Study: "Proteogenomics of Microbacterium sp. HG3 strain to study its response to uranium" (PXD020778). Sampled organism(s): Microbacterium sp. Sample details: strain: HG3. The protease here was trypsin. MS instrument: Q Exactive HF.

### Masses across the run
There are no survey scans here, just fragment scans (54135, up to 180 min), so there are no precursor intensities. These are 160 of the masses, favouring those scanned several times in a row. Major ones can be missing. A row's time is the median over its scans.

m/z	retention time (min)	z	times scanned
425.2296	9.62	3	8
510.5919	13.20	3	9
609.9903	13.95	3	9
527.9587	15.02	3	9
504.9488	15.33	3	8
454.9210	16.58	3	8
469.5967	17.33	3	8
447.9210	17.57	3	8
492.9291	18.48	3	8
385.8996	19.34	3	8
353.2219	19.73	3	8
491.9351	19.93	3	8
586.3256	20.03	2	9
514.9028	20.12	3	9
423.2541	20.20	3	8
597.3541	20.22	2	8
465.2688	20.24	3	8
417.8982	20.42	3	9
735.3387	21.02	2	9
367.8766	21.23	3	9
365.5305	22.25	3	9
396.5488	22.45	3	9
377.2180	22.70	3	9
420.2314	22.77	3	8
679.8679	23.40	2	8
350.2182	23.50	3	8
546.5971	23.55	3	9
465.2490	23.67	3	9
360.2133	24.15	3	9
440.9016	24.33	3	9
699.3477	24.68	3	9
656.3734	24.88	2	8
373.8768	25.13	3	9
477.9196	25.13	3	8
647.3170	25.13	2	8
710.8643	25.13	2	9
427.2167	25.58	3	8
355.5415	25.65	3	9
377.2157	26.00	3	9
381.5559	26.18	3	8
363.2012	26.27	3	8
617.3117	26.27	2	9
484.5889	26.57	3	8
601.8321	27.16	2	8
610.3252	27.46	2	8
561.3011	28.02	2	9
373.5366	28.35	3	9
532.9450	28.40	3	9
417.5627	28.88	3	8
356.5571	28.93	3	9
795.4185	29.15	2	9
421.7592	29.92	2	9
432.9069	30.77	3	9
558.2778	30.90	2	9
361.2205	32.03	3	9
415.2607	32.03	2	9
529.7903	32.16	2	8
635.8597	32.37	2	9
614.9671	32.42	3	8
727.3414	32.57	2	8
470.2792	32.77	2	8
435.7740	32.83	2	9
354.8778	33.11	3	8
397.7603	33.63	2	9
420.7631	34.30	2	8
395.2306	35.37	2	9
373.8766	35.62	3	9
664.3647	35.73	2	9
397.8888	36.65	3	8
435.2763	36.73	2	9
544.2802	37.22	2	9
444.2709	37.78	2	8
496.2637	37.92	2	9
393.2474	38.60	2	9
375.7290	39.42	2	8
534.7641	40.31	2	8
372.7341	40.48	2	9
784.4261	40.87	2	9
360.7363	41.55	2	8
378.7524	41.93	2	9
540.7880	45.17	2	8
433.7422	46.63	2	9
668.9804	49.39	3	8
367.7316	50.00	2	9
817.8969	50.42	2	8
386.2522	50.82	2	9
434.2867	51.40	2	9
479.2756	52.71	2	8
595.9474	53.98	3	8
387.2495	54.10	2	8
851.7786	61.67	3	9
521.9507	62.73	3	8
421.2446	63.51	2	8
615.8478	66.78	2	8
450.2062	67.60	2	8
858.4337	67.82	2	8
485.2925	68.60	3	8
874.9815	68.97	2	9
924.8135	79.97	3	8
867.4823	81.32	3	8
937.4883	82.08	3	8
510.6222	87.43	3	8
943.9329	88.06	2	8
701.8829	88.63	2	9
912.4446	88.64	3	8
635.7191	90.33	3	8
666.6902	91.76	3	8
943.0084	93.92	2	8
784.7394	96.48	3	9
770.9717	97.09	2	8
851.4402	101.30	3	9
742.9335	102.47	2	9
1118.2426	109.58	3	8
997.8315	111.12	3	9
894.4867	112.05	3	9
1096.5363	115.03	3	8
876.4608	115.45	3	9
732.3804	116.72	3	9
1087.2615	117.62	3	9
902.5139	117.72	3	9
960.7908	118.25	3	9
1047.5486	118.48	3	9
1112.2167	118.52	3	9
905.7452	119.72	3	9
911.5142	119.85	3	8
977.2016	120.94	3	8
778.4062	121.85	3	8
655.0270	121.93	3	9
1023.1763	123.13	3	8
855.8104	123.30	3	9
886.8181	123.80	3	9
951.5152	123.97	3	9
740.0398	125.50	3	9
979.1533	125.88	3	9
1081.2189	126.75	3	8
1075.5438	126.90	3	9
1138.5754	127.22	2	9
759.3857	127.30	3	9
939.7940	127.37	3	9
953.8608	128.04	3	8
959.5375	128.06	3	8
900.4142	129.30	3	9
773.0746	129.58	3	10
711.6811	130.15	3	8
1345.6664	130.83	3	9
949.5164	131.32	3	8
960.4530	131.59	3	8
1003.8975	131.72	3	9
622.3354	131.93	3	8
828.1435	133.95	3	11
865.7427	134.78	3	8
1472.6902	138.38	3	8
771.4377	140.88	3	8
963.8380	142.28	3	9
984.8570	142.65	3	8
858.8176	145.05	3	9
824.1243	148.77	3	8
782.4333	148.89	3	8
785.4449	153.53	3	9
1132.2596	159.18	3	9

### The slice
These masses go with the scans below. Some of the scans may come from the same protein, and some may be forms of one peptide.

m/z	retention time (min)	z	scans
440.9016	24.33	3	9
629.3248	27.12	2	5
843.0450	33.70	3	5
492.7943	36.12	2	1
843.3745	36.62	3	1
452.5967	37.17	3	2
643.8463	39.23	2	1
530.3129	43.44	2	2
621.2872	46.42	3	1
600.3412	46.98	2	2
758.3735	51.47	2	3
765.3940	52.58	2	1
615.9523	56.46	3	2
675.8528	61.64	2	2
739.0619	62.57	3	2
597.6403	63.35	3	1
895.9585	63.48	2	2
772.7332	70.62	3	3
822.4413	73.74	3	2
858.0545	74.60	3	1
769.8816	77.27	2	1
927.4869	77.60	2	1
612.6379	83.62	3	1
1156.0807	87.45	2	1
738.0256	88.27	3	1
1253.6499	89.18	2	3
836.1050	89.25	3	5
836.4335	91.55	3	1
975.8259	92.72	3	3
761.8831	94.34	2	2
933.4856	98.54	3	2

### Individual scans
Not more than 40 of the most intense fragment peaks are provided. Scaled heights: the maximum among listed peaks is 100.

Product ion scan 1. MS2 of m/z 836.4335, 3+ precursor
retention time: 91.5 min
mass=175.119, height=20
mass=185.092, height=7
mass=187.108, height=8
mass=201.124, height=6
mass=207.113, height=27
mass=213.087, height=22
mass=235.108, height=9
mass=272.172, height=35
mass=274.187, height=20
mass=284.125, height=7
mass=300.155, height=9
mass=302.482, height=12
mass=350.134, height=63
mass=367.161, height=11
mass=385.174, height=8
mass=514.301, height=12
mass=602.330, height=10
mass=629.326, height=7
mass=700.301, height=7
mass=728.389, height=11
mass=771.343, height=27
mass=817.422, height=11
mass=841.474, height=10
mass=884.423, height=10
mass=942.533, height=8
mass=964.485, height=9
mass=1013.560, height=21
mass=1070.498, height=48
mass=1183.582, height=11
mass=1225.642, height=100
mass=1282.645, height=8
Ranking:
1) FTQHN(deam)AAIADLVPDATIVDLEPR (toss-up, 55%)
2) FTQ(deam)HNAAIADLVPDATIVDLEPR (toss-up, 40%)
What each peak is (top candidate): 1225.642 y11, 1070.498 b10, 272.172 y2, 771.343 b7, 213.087 internal PD, 1013.560 y9, 175.119 y1, 514.301 y4, 1183.582 b11, 728.389 y6, 841.474 y7, 884.423 b8, 300.155 internal IAD, 385.174 internal PDAT, 942.533 y8, 1282.645 b12, 284.125 internal PDA, 185.092 internal PD-CO, 700.301 b6, 629.326 y5

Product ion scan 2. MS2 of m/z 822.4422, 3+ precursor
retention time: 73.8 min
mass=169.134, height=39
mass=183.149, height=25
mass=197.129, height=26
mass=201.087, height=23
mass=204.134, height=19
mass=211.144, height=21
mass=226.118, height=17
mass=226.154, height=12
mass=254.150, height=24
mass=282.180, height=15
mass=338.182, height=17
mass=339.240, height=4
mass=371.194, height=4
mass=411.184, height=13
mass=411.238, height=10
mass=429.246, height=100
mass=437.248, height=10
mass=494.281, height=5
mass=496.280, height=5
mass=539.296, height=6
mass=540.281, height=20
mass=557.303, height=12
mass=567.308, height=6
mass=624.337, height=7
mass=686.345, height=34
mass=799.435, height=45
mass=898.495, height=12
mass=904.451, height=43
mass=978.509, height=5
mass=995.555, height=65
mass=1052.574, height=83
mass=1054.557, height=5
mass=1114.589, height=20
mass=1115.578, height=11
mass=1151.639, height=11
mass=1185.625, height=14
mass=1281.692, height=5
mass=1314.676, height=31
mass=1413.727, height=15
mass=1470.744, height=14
Ranking:
1) SLHVGPPTDPLAEVGPVIEQPQGK (near certain, 99%)
What each peak is: 429.246 y4, 1052.574 y10, 995.555 y9, 799.435 y7, 904.451 b9, 169.134 internal PV-CO, 686.345 y6, 1314.676 b13, 197.129 internal PV, 183.149 internal PL-CO, 254.150 internal VGP, 201.087 internal AE, 211.144 internal PL, 540.281 y5-NH3, 1114.589 b11, 204.134 y2, 338.182 b3, 226.118 internal QP, 282.180 internal PLA, 1413.727 b14, 1185.625 b12, 1470.744 b15, 411.184 internal PPTD, 557.303 y5, 898.495 y8, 1151.639 y11, 437.248 b4, 411.238 y4-H2O, 371.194 internal IEQ

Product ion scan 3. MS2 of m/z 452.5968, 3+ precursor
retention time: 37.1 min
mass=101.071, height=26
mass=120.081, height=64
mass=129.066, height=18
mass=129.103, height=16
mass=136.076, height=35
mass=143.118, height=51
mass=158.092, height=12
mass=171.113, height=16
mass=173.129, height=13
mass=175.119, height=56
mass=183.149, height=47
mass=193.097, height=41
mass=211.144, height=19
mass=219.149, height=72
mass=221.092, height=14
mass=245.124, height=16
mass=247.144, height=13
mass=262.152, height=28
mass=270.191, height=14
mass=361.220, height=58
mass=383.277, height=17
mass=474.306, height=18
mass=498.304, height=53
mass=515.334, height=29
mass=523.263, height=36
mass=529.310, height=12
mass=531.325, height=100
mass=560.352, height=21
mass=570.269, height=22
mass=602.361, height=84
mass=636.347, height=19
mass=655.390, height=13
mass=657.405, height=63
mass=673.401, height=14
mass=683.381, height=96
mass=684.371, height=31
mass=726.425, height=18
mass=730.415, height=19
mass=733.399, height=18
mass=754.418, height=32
Ranking:
1) RLLDQGAAGLVSR (near certain, 99%)
From: Hydroxymethylbilane synthase (hemC, A0ACD4B553, Microbacterium maritypicum)
What each peak is: 531.325 y5, 683.381 b6, 602.361 y6, 361.220 y3, 175.119 y1, 498.304 b4, 143.118 internal GL-CO, 754.418 b7, 262.152 y2, 101.071 immonium Q, 730.415 y8, 726.425 a7, 129.066 internal GA, 474.306 y4, 383.277 b3, 171.113 internal GL, 245.124 y2-NH3, 270.191 b2, 673.401 y7, 655.390 y7-H2O, 158.092 y1-NH3

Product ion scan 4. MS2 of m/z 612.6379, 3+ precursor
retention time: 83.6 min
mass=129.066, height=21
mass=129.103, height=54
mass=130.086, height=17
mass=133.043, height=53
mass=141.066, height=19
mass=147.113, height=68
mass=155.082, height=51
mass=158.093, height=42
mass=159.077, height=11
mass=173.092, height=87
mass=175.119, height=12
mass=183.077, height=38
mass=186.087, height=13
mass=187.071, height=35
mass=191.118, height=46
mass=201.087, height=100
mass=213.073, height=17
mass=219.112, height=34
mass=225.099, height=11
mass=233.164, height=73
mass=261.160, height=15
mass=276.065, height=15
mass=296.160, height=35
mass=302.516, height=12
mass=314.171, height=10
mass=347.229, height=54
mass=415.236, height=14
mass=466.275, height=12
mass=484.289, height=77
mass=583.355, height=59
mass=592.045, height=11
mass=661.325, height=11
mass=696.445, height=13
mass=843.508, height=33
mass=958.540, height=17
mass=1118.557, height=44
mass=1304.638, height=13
Ranking:
1) EALFAGEC(cam)DFLVHSLK (near certain, 99%)
From: Hydroxymethylbilane synthase (hemC, A0ACD4B553, Microbacterium maritypicum)
What each peak is: 201.087 b2, 173.092 a2, 484.289 y4, 233.164 internal LF-CO, 147.113 y1, 583.355 y5, 347.229 y3, 129.103 y1-H2O, 133.043 immonium C(cam), 191.118 internal FA-CO, 1118.557 y9, 183.077 b2-H2O, 187.071 internal GE, 296.160 b3-H2O, 219.112 internal FA, 843.508 y7, 129.066 internal AG, 130.086 y1-NH3, 958.540 y8, 276.065 internal C(cam)D, 261.160 internal LF, 1304.638 y11, 696.445 y6, 466.275 y4-H2O, 225.099 internal HS, 159.077 internal GE-CO, 314.171 b3

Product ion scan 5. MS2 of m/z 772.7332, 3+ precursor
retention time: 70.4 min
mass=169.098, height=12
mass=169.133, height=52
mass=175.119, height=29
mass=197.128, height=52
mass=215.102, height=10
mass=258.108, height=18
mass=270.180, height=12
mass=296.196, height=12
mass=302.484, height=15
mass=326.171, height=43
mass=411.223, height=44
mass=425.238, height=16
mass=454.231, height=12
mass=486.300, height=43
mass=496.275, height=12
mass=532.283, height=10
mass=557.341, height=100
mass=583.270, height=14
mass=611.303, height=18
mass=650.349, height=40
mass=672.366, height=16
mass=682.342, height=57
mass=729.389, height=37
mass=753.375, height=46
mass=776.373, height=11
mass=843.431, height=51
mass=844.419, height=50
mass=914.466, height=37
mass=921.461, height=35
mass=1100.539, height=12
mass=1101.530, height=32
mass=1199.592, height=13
Ranking:
1) AADPVEVAPAPVVDAANGDAPLTR (near certain, 99%)
What each peak is: 557.341 y5, 682.342 b7, 169.133 internal PV-CO, 197.128 internal PV, 843.431 y8, 753.375 b8, 411.223 internal PVVD, 326.171 internal PVE, 486.300 y4, 729.389 y7, 914.466 y9, 921.461 b10, 175.119 y1, 258.108 b3, 425.238 internal PVEV, 672.366 y6, 583.270 b6, 1199.592 y12, 296.196 internal PVV, 496.275 internal PVEVA, 169.098 internal AP, 454.231 b5, 1100.539 y11, 215.102 internal VD

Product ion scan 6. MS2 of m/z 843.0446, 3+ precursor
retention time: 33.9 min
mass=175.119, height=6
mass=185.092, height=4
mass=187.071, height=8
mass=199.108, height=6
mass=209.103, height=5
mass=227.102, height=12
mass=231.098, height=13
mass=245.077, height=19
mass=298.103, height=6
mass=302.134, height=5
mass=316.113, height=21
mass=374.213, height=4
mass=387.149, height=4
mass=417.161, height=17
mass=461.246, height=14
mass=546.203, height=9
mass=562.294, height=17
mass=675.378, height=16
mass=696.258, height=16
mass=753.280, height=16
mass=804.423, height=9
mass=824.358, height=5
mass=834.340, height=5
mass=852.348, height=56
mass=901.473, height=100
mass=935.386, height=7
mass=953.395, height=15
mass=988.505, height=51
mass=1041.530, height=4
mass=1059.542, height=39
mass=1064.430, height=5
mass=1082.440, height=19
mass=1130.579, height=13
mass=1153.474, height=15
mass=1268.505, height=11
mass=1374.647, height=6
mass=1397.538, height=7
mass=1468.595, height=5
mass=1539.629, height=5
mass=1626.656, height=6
Ranking:
1) HADEGGEGVTEADEAASPELTSAQR (near certain, 99%)
What each peak is: 901.473 y8, 852.348 b9, 988.505 y9, 1059.542 y10, 316.113 internal ADE, 1082.440 b11, 245.077 internal DE, 562.294 y5, 417.161 internal TEAD, 696.258 b7, 675.378 y6, 753.280 b8, 953.395 b10, 1153.474 b12, 461.246 y4, 1130.579 y11, 231.098 internal TE, 227.102 internal PE, 1268.505 b13, 804.423 y7, 187.071 internal AD, 935.386 b10-H2O, 1397.538 b14, 175.119 y1, 1626.656 b17, 298.103 internal ADE-H2O, 199.108 internal PE-CO, 1374.647 y13, 209.103 b2, 1539.629 b16, 824.358 a9, 834.340 b9-H2O, 1064.430 b11-H2O, 302.134 internal TEA, 374.213 y3, 387.149 internal ADEA, 185.092 internal SP, 1041.530 y10-H2O

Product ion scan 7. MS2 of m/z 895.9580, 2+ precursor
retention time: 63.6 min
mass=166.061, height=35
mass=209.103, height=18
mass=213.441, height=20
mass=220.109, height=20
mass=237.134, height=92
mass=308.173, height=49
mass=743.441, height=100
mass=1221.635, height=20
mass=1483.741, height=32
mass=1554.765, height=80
Ranking:
1) VHAFDLYSDPVTVATR (very likely, 90%)
What each peak is: 743.441 y7, 237.134 b2, 1554.765 y14, 308.173 b3, 1483.741 y13, 1221.635 y11, 209.103 internal HA

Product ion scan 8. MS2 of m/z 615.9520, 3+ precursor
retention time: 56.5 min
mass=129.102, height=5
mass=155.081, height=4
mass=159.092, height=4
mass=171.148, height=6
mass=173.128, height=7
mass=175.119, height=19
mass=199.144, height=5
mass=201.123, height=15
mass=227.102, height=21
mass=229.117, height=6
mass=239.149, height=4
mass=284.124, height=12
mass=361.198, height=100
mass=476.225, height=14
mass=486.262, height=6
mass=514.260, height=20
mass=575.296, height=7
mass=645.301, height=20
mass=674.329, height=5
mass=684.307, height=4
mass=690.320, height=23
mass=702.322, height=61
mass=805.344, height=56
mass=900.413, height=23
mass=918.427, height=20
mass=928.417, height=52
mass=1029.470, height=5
Ranking:
1) VREEMGPEIDDVDWR (near certain, 99%)
From: Twin-arginine translocase TatA/TatE family subunit (NMQ05_11745, A0ACD4B338, Microbacterium maritypicum)
What each peak is: 361.198 y2, 702.322 b6, 805.344 y6, 928.417 b8, 690.320 y5, 900.413 y7-H2O, 227.102 internal PE, 918.427 y7, 645.301 b5, 514.260 b4, 175.119 y1, 201.123 internal ID-CO, 476.225 y3, 284.124 internal GPE, 575.296 y4, 229.117 internal ID, 486.262 a4, 1029.470 y8-H2O, 674.329 a6, 155.081 internal GP, 159.092 immonium W, 239.149 b2-NH3, 684.307 b6-H2O

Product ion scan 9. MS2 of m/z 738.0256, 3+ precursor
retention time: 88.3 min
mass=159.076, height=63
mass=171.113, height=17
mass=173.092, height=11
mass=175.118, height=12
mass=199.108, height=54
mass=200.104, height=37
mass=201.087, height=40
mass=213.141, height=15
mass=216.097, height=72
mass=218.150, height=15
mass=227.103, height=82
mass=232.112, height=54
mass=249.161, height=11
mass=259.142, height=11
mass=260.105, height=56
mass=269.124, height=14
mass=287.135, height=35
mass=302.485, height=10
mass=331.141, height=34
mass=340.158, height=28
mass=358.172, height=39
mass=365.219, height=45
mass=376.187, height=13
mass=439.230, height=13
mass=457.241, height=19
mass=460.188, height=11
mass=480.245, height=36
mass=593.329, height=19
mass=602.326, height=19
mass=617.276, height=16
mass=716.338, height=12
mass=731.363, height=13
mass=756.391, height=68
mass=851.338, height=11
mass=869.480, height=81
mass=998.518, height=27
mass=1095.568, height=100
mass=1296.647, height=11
Ranking:
1) SAGAAVC(cam)VAESNPELYLDFAK (near certain, 99%)
What each peak is: 1095.568 y9, 227.103 internal PE, 869.480 y7, 216.097 b3, 756.391 y6, 159.076 b2, 260.105 internal VC(cam), 232.112 y4-NH3^2, 199.108 internal PE-CO, 365.219 y3, 201.087 internal AE, 358.172 b5, 200.104 internal AGA, 480.245 y4, 287.135 b4, 331.141 internal AVC(cam), 340.158 b5-H2O, 998.518 y8, 593.329 y5, 457.241 b6, 171.113 internal AV, 617.276 b7, 218.150 y2, 269.124 b4-H2O, 439.230 b6-H2O, 376.187 internal LDF, 731.363 internal PELYLD, 716.338 b8, 173.092 internal AE-CO, 259.142 a4, 1296.647 y11, 460.188 internal C(cam)VAE

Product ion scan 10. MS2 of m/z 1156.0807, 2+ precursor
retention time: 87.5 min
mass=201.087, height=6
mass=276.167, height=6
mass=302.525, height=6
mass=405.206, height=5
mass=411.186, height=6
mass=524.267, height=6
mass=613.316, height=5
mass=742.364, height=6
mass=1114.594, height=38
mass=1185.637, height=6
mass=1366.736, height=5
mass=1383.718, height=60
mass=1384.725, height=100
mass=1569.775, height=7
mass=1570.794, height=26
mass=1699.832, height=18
Ranking:
1) EELGLAEWPTAPGQGSLAVETR (very likely, 90%)
From: Hydroxymethylbilane synthase (hemC, A0ACD4B553, Microbacterium maritypicum)
What each peak is: 1384.725 y14+i, 1383.718 y14, 1114.594 y11, 1569.775 y15, 411.186 b4-H2O, 201.087 internal AE, 1185.637 y12, 742.364 b7, 524.267 b5-H2O, 276.167 y2, 405.206 y3, 613.316 b6

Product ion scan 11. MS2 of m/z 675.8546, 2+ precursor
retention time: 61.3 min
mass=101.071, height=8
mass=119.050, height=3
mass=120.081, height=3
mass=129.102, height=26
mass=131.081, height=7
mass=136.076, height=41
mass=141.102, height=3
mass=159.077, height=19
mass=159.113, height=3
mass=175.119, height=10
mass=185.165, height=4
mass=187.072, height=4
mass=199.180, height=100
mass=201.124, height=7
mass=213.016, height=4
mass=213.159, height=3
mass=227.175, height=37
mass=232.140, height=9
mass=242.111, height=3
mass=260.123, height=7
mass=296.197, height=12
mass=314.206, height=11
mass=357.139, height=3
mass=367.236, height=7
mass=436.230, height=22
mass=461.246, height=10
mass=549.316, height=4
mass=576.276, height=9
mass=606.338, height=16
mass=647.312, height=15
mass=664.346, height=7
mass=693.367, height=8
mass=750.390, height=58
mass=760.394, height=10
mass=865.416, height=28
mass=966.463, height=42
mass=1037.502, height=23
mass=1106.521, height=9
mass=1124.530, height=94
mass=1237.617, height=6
Ranking:
1) LLSQPSASSWFK (very likely, 90%)
What each peak is: 199.180 a2, 1124.530 y10, 227.175 b2, 129.102 y1-H2O, 1037.502 y9, 159.077 internal SA, 296.197 b3-H2O, 314.206 b3, 1106.521 y10-H2O, 101.071 immonium Q, 201.124 internal LS, 131.081 internal SA-CO, 1237.617 y11, 120.081 immonium F

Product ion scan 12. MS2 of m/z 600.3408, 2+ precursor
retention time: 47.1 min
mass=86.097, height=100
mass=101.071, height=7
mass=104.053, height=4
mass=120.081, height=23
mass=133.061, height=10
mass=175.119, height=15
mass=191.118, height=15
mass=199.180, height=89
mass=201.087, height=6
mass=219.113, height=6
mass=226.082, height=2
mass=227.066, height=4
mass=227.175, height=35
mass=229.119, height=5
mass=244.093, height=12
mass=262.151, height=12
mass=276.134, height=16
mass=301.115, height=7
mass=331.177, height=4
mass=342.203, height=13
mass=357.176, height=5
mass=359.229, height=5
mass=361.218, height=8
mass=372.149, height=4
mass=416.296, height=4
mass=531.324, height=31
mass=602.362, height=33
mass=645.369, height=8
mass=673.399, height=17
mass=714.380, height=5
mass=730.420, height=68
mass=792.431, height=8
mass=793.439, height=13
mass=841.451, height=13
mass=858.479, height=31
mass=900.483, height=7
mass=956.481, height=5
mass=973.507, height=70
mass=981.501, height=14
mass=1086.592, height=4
Relative to scan 3, the neutral mass is about 156.10 Da lighter. The peaks in common include that scan's y1, y2, y3, y5, y6, y7 and y8. Moved by the same mass: scan 3's b3 to 227.175 (b2 here), b4 to 342.203 (b3 here).
Ranking:
1) LLDQGAAGLVSR (near certain, 99%)
From: Hydroxymethylbilane synthase (hemC, A0ACD4B553, Microbacterium maritypicum)
What each peak is: 86.097 immonium L/I, 199.180 a2, 973.507 y10, 730.420 y8, 227.175 b2, 602.362 y6, 858.479 y9, 531.324 y5, 673.399 y7, 175.119 y1, 342.203 b3, 841.451 y9-NH3, 244.093 internal DQ, 262.151 y2, 361.218 y3, 301.115 internal DQG, 101.071 immonium Q, 357.176 internal LDQ, 229.119 internal LD, 956.481 y10-NH3, 1086.592 y11, 372.149 internal DQGA

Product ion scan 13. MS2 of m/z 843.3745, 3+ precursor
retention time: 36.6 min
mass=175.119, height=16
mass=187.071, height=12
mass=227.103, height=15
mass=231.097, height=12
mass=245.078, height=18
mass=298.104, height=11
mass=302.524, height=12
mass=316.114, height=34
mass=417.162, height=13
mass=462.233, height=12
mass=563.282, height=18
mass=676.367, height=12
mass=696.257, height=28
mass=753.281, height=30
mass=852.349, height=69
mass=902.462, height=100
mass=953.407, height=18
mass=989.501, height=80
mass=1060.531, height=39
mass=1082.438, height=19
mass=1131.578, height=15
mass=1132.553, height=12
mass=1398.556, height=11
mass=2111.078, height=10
Compared with scan 6, this peptide measures about 0.99 Da heavier. Shared peaks include that scan's b7, b8, b9, b10, b11 and y1. Shifted by that mass: scan 6's y4 to 462.233, y5 to 563.282, y6 to 676.367, y8 to 902.462, y9 to 989.501.
Ranking:
1) HADEGGEGVTEADEAASPELTSAQ(deam)R (very likely, 95%)
What each peak is: 902.462 y8, 989.501 y9, 852.349 b9, 1060.531 y10, 316.114 internal ADE, 753.281 b8, 696.257 b7, 1082.438 b11, 245.078 internal DE, 563.282 y5, 953.407 b10, 175.119 y1, 227.103 internal PE, 1131.578 y11, 417.162 internal TEAD, 231.097 internal TE, 187.071 internal AD, 462.233 y4, 676.367 y6, 298.104 internal ADE-H2O

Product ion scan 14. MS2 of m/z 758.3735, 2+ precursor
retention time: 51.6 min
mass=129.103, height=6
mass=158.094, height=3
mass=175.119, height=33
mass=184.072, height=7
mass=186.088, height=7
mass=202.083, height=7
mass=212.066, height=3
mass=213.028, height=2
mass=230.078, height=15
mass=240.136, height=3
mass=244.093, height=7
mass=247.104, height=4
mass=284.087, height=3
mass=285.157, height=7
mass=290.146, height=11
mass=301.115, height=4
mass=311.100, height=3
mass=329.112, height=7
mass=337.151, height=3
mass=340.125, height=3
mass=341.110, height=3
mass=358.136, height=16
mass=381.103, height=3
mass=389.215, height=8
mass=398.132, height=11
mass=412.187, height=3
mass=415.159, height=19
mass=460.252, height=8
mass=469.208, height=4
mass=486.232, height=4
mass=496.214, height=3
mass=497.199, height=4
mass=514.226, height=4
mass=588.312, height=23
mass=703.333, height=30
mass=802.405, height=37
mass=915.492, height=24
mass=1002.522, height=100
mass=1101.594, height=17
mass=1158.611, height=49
Ranking:
1) NDQGVSLVDQAVDR (near certain, 99%)
What each peak is: 1002.522 y9, 1158.611 y11, 802.405 y7, 175.119 y1, 703.333 y6, 915.492 y8, 588.312 y5, 415.159 b4, 1101.594 y10, 358.136 b3, 230.078 b2, 398.132 b4-NH3, 290.146 y2, 460.252 y4, 389.215 y3, 244.093 internal DQ, 202.083 a2, 186.088 internal QG, 285.157 internal QGV, 497.199 b5-NH3, 301.115 internal DQG, 486.232 a5, 514.226 b5, 341.110 b3-NH3, 158.094 y1-NH3, 212.066 b2-H2O, 340.125 b3-H2O, 496.214 b5-H2O

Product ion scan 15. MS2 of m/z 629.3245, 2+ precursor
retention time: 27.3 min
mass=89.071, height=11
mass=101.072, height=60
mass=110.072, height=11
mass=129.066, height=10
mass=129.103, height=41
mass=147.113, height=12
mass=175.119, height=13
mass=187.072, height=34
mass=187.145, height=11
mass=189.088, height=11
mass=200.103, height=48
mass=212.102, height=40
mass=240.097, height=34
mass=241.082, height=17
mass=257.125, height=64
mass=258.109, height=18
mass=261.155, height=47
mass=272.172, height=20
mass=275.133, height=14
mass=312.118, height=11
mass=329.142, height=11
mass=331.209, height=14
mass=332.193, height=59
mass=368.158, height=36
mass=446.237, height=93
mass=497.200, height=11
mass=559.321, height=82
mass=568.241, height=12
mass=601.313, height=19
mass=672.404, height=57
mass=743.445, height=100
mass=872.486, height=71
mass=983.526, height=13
Ranking:
1) EGAQEAIINAGGK (near certain, 99%)
What each peak is: 743.445 y8, 446.237 y5, 559.321 y6, 872.486 y9, 257.125 internal GAQ, 101.072 immonium Q, 332.193 y4, 672.404 y7, 200.103 internal AQ, 261.155 y3, 129.103 y1-H2O, 368.158 b4-H2O, 187.072 b2, 240.097 b3-H2O, 258.109 b3, 983.526 y10-NH3, 147.113 y1, 568.241 b6-H2O, 497.200 b5-H2O, 129.066 internal GA

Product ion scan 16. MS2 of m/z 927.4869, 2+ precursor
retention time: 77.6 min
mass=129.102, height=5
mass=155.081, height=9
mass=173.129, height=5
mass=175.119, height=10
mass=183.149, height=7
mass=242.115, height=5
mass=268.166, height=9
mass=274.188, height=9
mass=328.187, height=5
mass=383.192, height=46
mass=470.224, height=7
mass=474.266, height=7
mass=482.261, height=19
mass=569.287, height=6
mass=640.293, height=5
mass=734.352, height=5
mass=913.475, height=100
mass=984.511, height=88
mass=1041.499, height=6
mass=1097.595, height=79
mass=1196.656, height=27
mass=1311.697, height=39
Ranking:
1) STSPGLDVIAPLNDAEVR (very likely, 90%)
What each peak is: 913.475 y8, 984.511 y9, 1097.595 y10, 383.192 internal PGLD, 1311.697 y12, 1196.656 y11, 482.261 internal PGLDV, 175.119 y1, 268.166 internal PGL, 274.188 y2, 155.081 internal PG, 474.266 y4, 242.115 internal SPG, 328.187 internal LDV, 640.293 b7-H2O

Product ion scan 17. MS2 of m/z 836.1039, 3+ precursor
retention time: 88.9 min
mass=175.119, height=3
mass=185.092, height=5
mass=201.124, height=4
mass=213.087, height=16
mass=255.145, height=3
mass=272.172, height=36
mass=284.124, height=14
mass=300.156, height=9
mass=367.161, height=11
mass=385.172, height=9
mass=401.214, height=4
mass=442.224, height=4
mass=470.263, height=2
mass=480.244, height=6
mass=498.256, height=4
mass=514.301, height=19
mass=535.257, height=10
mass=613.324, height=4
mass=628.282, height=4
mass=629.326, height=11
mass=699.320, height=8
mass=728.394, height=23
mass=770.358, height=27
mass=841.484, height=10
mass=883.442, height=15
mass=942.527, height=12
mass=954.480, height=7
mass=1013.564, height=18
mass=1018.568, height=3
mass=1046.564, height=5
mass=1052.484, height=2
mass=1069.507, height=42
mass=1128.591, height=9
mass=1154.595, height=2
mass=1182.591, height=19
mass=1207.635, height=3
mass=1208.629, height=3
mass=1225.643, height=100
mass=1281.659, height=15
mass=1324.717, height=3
Ranking:
1) FTQHNAAIADLVPDATIVDLEPR (near certain, 99%)
What each peak is: 1225.643 y11, 1069.507 b10, 272.172 y2, 770.358 b7, 728.394 y6, 514.301 y4, 1182.591 b11, 1013.564 y9, 213.087 internal PD, 1281.659 b12, 883.442 b8, 284.124 internal PDA, 942.527 y8, 629.326 y5, 841.484 y7, 535.257 b10^2, 300.156 internal IAD, 1128.591 y10, 385.172 internal PDAT, 699.320 b6, 954.480 b9, 185.092 internal PD-CO, 613.324 y11^2, 401.214 y3, 498.256 internal PDATI, 628.282 b5, 442.224 b8^2, 255.145 y2-NH3, 175.119 y1, 1208.629 y11-H2O+i, 1324.717 y12, 1207.635 y11-H2O, 1052.484 b10-NH3, 1154.595 a11

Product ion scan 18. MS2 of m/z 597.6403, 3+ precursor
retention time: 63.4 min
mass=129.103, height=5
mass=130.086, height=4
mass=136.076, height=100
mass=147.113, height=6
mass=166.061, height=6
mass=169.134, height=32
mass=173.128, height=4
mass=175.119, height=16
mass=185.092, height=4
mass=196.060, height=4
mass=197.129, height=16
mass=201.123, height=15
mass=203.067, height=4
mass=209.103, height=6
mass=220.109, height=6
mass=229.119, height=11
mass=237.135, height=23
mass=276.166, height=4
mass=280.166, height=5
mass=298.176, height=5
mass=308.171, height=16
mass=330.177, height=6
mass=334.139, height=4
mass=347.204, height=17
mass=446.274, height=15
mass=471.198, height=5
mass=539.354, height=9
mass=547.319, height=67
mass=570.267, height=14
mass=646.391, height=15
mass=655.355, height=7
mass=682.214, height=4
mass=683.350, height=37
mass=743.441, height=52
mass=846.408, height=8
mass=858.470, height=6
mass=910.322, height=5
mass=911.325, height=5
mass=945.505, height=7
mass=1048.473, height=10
Same neutral mass as scan 7, at another charge and at about the same time. The peaks in common include scan 7's b2, b3 and y7.
Ranking:
1) VHAFDLYSDPVTVATR (near certain, 99%)
What each peak is: 136.076 immonium Y, 547.319 y5, 743.441 y7, 683.350 b6, 169.134 internal PV-CO, 237.135 b2, 347.204 y3, 308.171 b3, 197.129 internal PV, 175.119 y1, 201.123 internal VT, 446.274 y4, 646.391 y6, 570.267 b5, 229.119 internal DL, 1048.473 b9, 846.408 b7, 945.505 y9, 655.355 a6, 858.470 y8, 330.177 y3-NH3, 209.103 internal HA, 471.198 internal HAFD, 298.176 internal PVT, 280.166 internal PVT-H2O, 334.139 internal AFD, 173.128 internal VT-CO, 276.166 y2, 203.067 internal SD

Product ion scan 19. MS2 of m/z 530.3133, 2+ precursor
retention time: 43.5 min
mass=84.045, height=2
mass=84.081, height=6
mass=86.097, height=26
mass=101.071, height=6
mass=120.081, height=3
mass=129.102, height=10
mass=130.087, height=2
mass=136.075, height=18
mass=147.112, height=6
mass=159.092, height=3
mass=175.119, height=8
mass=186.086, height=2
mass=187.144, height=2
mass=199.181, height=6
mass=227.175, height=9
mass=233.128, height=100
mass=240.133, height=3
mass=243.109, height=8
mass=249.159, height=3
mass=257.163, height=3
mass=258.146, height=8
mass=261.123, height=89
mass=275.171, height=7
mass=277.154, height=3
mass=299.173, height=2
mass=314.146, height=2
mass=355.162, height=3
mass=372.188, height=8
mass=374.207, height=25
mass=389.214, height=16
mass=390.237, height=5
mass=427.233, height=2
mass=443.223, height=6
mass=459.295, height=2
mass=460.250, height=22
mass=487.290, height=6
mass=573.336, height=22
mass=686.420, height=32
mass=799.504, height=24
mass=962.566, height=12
Ranking:
1) M(ox)ILLLTSPR (near certain, 99%)
What each peak is: 233.128 a2, 261.123 b2, 686.420 y6, 86.097 immonium L/I, 374.207 b3, 799.504 y7, 573.336 y5, 460.250 y4, 227.175 internal IL, 175.119 y1, 487.290 b4, 199.181 internal IL-CO, 443.223 y4-NH3

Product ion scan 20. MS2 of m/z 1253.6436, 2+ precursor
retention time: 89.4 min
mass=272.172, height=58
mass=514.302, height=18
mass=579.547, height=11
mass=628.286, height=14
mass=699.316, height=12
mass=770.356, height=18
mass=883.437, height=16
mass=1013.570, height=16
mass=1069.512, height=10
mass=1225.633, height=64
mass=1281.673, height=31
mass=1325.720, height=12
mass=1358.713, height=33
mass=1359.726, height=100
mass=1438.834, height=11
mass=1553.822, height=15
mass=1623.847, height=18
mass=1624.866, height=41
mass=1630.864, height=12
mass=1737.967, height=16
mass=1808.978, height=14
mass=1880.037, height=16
Same neutral mass as scan 17, at another charge. Shared peaks include that scan's b7, b8, b10, b12, y2, y4, y9 and y11.
Ranking:
1) FTQHNAAIADLVPDATIVDLEPR (very likely, 90%)
What each peak is: 1225.633 y11, 272.172 y2, 1281.673 b12, 770.356 b7, 1623.847 y15, 514.302 y4, 1013.570 y9, 883.437 b8, 628.286 b5, 699.316 b6, 1069.512 b10

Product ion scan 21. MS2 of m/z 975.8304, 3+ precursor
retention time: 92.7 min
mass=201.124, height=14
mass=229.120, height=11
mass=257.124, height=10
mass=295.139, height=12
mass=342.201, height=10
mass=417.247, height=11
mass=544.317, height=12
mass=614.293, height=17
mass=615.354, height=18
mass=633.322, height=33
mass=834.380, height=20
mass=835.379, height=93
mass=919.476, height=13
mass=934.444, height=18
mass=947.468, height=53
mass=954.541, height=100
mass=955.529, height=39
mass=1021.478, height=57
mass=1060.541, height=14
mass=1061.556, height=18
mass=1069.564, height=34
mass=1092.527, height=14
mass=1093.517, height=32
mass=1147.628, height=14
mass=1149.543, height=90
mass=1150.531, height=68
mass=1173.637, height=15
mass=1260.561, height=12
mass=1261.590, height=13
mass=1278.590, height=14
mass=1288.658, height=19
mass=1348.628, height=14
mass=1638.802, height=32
Ranking:
1) EVWQLHLGAIDTLTAQGASVSDSEIER (very likely, 90%)
What each peak is: 835.379 y7, 1149.543 y11, 1021.478 y9, 633.322 y5, 934.444 y8, 1092.527 y10, 201.124 a2, 1147.628 b10, 1348.628 y13, 1260.561 y12-NH3, 417.247 y3, 229.120 b2, 257.124 internal AQG
Probable co-eluting peptide: HYAEIYGILLDPSQEQDPEIAQQLR (3+, m/z 976.16): 614.293 b5, 834.380 b7, 947.468 b8, 954.541 y8, 1069.564 y9, 1173.637 b10, 1288.658 b11, 1638.802 y14

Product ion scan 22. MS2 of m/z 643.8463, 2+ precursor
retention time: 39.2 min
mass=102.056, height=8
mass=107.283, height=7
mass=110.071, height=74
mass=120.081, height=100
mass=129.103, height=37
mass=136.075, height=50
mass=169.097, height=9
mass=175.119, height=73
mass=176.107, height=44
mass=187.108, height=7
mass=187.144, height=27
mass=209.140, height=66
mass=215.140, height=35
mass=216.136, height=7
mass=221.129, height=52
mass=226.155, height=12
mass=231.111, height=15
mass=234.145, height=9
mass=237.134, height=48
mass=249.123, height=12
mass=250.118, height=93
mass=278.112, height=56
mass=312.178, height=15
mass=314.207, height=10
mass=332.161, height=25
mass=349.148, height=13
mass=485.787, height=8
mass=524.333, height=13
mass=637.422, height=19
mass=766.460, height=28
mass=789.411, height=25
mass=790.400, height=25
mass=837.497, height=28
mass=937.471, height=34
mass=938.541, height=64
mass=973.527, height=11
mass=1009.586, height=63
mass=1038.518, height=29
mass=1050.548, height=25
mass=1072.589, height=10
Ranking:
1) NYATAELVLHR (near certain, 99%)
What each peak is: 250.118 a2, 110.071 immonium H, 175.119 y1, 938.541 y8, 1009.586 y9, 278.112 b2, 136.075 immonium Y, 837.497 y7, 766.460 y6, 637.422 y5, 312.178 y2, 349.148 b3, 524.333 y4, 102.056 immonium E

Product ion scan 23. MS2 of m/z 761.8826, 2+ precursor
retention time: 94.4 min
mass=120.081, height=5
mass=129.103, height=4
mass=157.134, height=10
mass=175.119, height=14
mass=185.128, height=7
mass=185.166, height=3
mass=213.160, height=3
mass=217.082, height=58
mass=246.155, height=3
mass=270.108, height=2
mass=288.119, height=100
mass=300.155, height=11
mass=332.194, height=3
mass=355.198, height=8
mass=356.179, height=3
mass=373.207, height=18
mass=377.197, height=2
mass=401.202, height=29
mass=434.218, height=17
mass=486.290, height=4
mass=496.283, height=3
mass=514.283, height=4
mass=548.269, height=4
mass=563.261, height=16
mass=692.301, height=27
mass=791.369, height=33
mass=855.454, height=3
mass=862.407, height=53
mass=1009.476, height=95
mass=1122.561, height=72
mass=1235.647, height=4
Ranking:
1) TDAILFAVEEGMAR (near certain, 99%)
What each peak is: 288.119 b3, 1009.476 y9, 1122.561 y10, 217.082 b2, 862.407 y8, 791.369 y7, 401.202 b4, 692.301 y6, 373.207 a4, 434.218 y4, 563.261 y5, 175.119 y1, 300.155 internal DAI, 157.134 internal AI-CO, 185.128 internal AI, 120.081 immonium F, 1235.647 y11, 514.283 b5, 486.290 a5, 246.155 y2, 332.194 internal LFA, 270.108 b3-H2O, 377.197 y3

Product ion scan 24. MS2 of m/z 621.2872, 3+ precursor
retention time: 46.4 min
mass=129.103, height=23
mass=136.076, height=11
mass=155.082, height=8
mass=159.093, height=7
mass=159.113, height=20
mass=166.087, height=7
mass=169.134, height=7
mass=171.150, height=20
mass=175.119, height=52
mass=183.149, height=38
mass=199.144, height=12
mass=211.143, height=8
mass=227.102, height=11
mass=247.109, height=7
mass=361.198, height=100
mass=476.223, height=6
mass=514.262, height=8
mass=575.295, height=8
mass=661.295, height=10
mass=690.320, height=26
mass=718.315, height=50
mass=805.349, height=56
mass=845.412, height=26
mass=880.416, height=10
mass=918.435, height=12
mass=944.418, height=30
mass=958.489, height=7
Relative to scan 8, the neutral mass is about 16.01 Da heavier. The peaks in common include that scan's b4, y1, y2, y3, y4, y5, y6 and y7. Shifted by that mass: that scan's b5 to 661.295, b6 to 718.315, b8 to 944.418.
Ranking:
1) VREEM(ox)GPEIDDVDWR (near certain, 99%)
From: Twin-arginine translocase TatA/TatE family subunit (NMQ05_11745, A0ACD4B338, Microbacterium maritypicum)
What each peak is: 361.198 y2, 805.349 y6, 175.119 y1, 718.315 b6, 944.418 b8, 690.320 y5, 918.435 y7, 227.102 internal PE, 661.295 b5, 880.416 b8-CH4SO, 575.295 y4, 155.082 internal GP, 514.262 b4, 159.093 immonium W, 476.223 y3

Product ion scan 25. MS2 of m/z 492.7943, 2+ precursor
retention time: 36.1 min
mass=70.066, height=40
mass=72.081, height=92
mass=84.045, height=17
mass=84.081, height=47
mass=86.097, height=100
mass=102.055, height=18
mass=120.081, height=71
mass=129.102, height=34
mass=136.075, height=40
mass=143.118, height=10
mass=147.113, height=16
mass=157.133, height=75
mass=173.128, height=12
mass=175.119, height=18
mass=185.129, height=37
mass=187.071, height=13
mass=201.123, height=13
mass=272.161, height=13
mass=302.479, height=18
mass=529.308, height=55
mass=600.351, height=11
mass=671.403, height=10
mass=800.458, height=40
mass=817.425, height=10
Ranking:
1) ALSLAPGTVR (near certain, 99%)
From: DNA-binding response regulator (desR_2, A0A4Y4B934, Microbacterium maritypicum)
What each peak is: 86.097 immonium L/I, 72.081 immonium V, 157.133 a2, 529.308 y5, 70.066 immonium P, 800.458 y8, 185.129 b2, 175.119 y1, 272.161 b3, 201.123 internal LS, 173.128 internal LS-CO, 600.351 y6

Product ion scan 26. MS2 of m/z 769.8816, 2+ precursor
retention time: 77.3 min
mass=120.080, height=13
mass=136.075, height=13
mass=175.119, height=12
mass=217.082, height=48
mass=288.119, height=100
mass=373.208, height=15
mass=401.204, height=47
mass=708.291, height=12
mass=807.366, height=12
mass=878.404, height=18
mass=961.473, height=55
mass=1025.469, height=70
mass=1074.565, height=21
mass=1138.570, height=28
Compared with scan 23, this peptide measures about 16.00 Da heavier. The peaks in common include that scan's b2, b3, b4 and y1. Shifted by that mass: scan 23's y6 to 708.291, y7 to 807.366, y8 to 878.404, y9 to 1025.469.
Ranking:
1) TDAILFAVEEGM(ox)AR (near certain, 99%)
What each peak is: 288.119 b3, 1025.469 y9, 961.473 y9-CH4SO, 217.082 b2, 401.204 b4, 878.404 y8, 373.208 a4, 120.080 immonium F, 175.119 y1, 708.291 y6, 807.366 y7

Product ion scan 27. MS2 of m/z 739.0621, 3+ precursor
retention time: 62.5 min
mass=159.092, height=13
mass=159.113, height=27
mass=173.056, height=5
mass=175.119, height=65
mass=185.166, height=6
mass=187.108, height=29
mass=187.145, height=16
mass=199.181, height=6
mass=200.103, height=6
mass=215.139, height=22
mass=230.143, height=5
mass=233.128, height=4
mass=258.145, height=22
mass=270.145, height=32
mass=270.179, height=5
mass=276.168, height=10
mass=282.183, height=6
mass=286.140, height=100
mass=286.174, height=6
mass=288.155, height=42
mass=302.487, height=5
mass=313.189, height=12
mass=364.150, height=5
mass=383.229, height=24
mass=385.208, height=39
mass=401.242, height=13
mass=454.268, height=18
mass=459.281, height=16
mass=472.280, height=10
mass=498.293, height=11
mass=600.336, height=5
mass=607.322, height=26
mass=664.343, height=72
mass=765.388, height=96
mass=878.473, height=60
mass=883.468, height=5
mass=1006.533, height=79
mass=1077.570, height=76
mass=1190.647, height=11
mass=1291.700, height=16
Ranking:
1) DGLVIVSEDRTLELTDAGRR (very likely, 90%)
What each peak is: 286.140 b3, 175.119 y1, 385.208 b4, 258.145 a3, 459.281 y4, 498.293 b5, 173.056 b2, 230.143 y4^2
Probable co-eluting peptide: SVTLAQLTGPAYTR (2+, m/z 739.40): 187.108 b2, 276.168 y2, 288.155 b3, 401.242 b4, 472.280 b5, 600.336 b6, 607.322 y5, 664.343 y6, 765.388 y7, 878.473 y8, 1006.533 y9, 1077.570 y10, 1190.647 y11, 1291.700 y12

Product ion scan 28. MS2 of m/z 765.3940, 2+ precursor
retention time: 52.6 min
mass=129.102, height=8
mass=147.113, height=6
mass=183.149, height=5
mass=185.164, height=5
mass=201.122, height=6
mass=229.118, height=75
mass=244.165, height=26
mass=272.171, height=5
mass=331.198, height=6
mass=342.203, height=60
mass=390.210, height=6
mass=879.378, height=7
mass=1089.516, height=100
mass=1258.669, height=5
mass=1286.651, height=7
Ranking:
1) VELVPITSEGDTNR (very likely, 90%)
From: Hydroxymethylbilane synthase (hemC, A0ACD4B553, Microbacterium maritypicum)
What each peak is: 1089.516 y10, 229.118 b2, 342.203 b3, 879.378 y8, 390.210 y3, 201.122 a2

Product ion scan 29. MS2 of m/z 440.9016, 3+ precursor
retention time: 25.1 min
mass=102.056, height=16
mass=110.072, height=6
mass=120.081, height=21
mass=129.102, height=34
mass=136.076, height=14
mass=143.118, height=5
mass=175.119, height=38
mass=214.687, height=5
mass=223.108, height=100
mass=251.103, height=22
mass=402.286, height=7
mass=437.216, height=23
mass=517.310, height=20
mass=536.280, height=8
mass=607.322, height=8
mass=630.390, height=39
Ranking:
1) AKAAGVSEAVFDR (very likely, 90%)
From: 50S ribosomal protein L18 (rplR, A0ACD4B450, Microbacterium maritypicum)
What each peak is: 175.119 y1, 437.216 y3, 120.081 immonium F, 102.056 immonium E, 536.280 y4, 607.322 y5

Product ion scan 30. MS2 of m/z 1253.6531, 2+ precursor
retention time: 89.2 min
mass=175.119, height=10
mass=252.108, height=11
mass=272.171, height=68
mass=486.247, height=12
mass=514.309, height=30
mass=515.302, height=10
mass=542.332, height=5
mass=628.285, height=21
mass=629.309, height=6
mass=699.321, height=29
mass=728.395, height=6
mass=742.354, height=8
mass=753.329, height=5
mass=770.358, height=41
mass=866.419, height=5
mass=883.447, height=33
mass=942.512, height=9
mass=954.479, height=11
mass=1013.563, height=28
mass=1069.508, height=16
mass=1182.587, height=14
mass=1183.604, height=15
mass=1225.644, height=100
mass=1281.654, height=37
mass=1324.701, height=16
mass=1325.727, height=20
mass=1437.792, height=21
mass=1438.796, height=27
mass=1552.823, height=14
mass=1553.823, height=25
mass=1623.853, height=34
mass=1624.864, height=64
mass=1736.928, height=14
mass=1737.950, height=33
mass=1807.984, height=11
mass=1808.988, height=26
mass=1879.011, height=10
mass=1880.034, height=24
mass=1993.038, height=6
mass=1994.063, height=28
The same neutral mass as scan 17, at another charge and at about the same time. The peaks in common include scan 17's b11, b12, y1, y2, y6, y9, y11 and y12.
Ranking:
1) FTQHNAAIADLVPDATIVDLEPR (near certain, 99%)
What each peak is: 1225.644 y11, 272.171 y2, 1624.864 y15+i, 770.358 b7, 1281.654 b12, 1623.853 y15, 883.447 b8, 699.321 b6, 1013.563 y9, 1438.796 y13+i, 1553.823 y14+i, 1437.792 y13, 628.285 b5, 1324.701 y12, 1069.508 b10, 1182.587 b11, 1736.928 y16, 1552.823 y14, 1807.984 y17, 954.479 b9, 252.108 internal HN, 175.119 y1, 1879.011 y18, 728.395 y6, 753.329 b7-NH3, 866.419 b8-NH3

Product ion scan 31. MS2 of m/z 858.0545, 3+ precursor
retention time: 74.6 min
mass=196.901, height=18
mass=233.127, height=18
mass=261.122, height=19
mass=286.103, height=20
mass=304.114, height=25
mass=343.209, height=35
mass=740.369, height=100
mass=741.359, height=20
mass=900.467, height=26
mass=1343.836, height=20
Ranking:
1) SESMLQPPYYLTM(ox)QM(ox)PGQDAPR (toss-up, 40%)
2) SESM(ox)LQPPYYLTM(ox)QMPGQDAPR (long shot, 10%)
3) SESM(ox)LQPPYYLTMQM(ox)PGQDAPR (long shot, 10%)
What each peak is (top candidate): 740.369 y7, 343.209 y3, 304.114 b3, 286.103 b3-H2O, 261.122 internal PY, 233.127 internal PY-CO

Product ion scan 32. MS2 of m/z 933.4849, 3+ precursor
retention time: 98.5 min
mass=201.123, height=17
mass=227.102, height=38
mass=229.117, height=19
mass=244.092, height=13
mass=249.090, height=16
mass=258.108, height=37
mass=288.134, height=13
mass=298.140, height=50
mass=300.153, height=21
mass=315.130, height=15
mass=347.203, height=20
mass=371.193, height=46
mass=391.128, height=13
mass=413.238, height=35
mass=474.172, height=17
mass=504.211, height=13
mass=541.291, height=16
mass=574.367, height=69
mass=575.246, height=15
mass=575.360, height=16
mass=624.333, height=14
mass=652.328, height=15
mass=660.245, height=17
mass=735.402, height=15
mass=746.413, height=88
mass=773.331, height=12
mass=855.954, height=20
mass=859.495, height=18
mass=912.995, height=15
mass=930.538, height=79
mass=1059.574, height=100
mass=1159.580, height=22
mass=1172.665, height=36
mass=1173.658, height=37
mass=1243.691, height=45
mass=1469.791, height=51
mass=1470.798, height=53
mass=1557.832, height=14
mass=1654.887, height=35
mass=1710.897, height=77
Ranking:
1) AIIDAGM(ox)TWIGPSPEAIEALGDKVTAR (very likely, 90%)
What each peak is: 1059.574 y10, 746.413 y7, 930.538 y9, 1710.897 y17, 574.367 y5, 1470.798 y14+i, 1469.791 y14, 298.140 internal PEA, 371.193 internal EALG, 1243.691 y12, 227.102 internal PE, 1173.658 y11+i, 1172.665 y11, 413.238 b4, 300.153 internal IDA, 347.203 y3, 855.954 y17^2, 229.117 internal ID, 859.495 y8, 201.123 internal VT, 249.090 internal M(ox)T, 541.291 b6, 735.402 y14^2, 624.333 b7-CH4SO, 288.134 internal TW, 391.128 internal DAGM(ox), 244.092 internal DAG

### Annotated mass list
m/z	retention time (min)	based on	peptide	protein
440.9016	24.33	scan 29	AKAAGVSEAVFDR	rplR
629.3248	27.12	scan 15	EGAQEAIINAGGK	-
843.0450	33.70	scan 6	HADEGGEGVTEADEAASPELTSAQR	-
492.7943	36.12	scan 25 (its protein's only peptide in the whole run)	ALSLAPGTVR	DNA-binding response regulator (A0A4Y4B934) (rests on one peptide)
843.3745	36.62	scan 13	HADEGGEGVTEADEAASPELTSAQ(deam)R	-
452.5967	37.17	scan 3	RLLDQGAAGLVSR	hemC
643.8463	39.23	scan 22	NYATAELVLHR	-
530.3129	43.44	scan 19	M(ox)ILLLTSPR	-
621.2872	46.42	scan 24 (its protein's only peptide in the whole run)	VREEM(ox)GPEIDDVDWR	Twin-arginine translocase TatA/TatE family subunit (A0ACD4B338) (rests on one peptide)
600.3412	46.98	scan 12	LLDQGAAGLVSR	hemC
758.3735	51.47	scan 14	NDQGVSLVDQAVDR	-
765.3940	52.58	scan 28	VELVPITSEGDTNR	hemC
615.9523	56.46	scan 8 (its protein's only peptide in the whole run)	VREEMGPEIDDVDWR	Twin-arginine translocase TatA/TatE family subunit (A0ACD4B338) (rests on one peptide)
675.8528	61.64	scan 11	LLSQPSASSWFK	-
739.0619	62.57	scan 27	DGLVIVSEDRTLELTDAGRR	-
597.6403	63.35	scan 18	VHAFDLYSDPVTVATR	-
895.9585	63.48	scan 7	VHAFDLYSDPVTVATR	-
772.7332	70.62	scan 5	AADPVEVAPAPVVDAANGDAPLTR	-
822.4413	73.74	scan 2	SLHVGPPTDPLAEVGPVIEQPQGK	-
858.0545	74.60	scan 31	SESMLQPPYYLTM(ox)QM(ox)PGQDAPR (only a guess)	-
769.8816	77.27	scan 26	TDAILFAVEEGM(ox)AR	-
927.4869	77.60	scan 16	STSPGLDVIAPLNDAEVR	-
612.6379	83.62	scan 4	EALFAGEC(cam)DFLVHSLK	hemC
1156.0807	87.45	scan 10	EELGLAEWPTAPGQGSLAVETR	hemC
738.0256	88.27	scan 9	SAGAAVC(cam)VAESNPELYLDFAK	-
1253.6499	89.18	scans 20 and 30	FTQHNAAIADLVPDATIVDLEPR	-
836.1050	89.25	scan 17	FTQHNAAIADLVPDATIVDLEPR	-
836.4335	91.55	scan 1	FTQHN(deam)AAIADLVPDATIVDLEPR (site uncertain)	-
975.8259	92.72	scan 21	EVWQLHLGAIDTLTAQGASVSDSEIER	-
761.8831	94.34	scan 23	TDAILFAVEEGMAR	-
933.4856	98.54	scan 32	AIIDAGM(ox)TWIGPSPEAIEALGDKVTAR	-

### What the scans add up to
- Scans 3, 4, 10, 12 and 28: 5 peptides of Hydroxymethylbilane synthase (hemC, A0ACD4B553, Microbacterium maritypicum). These scans cover residues 34-47, 65-80, 183-204 and 315-327 of its 331 residues.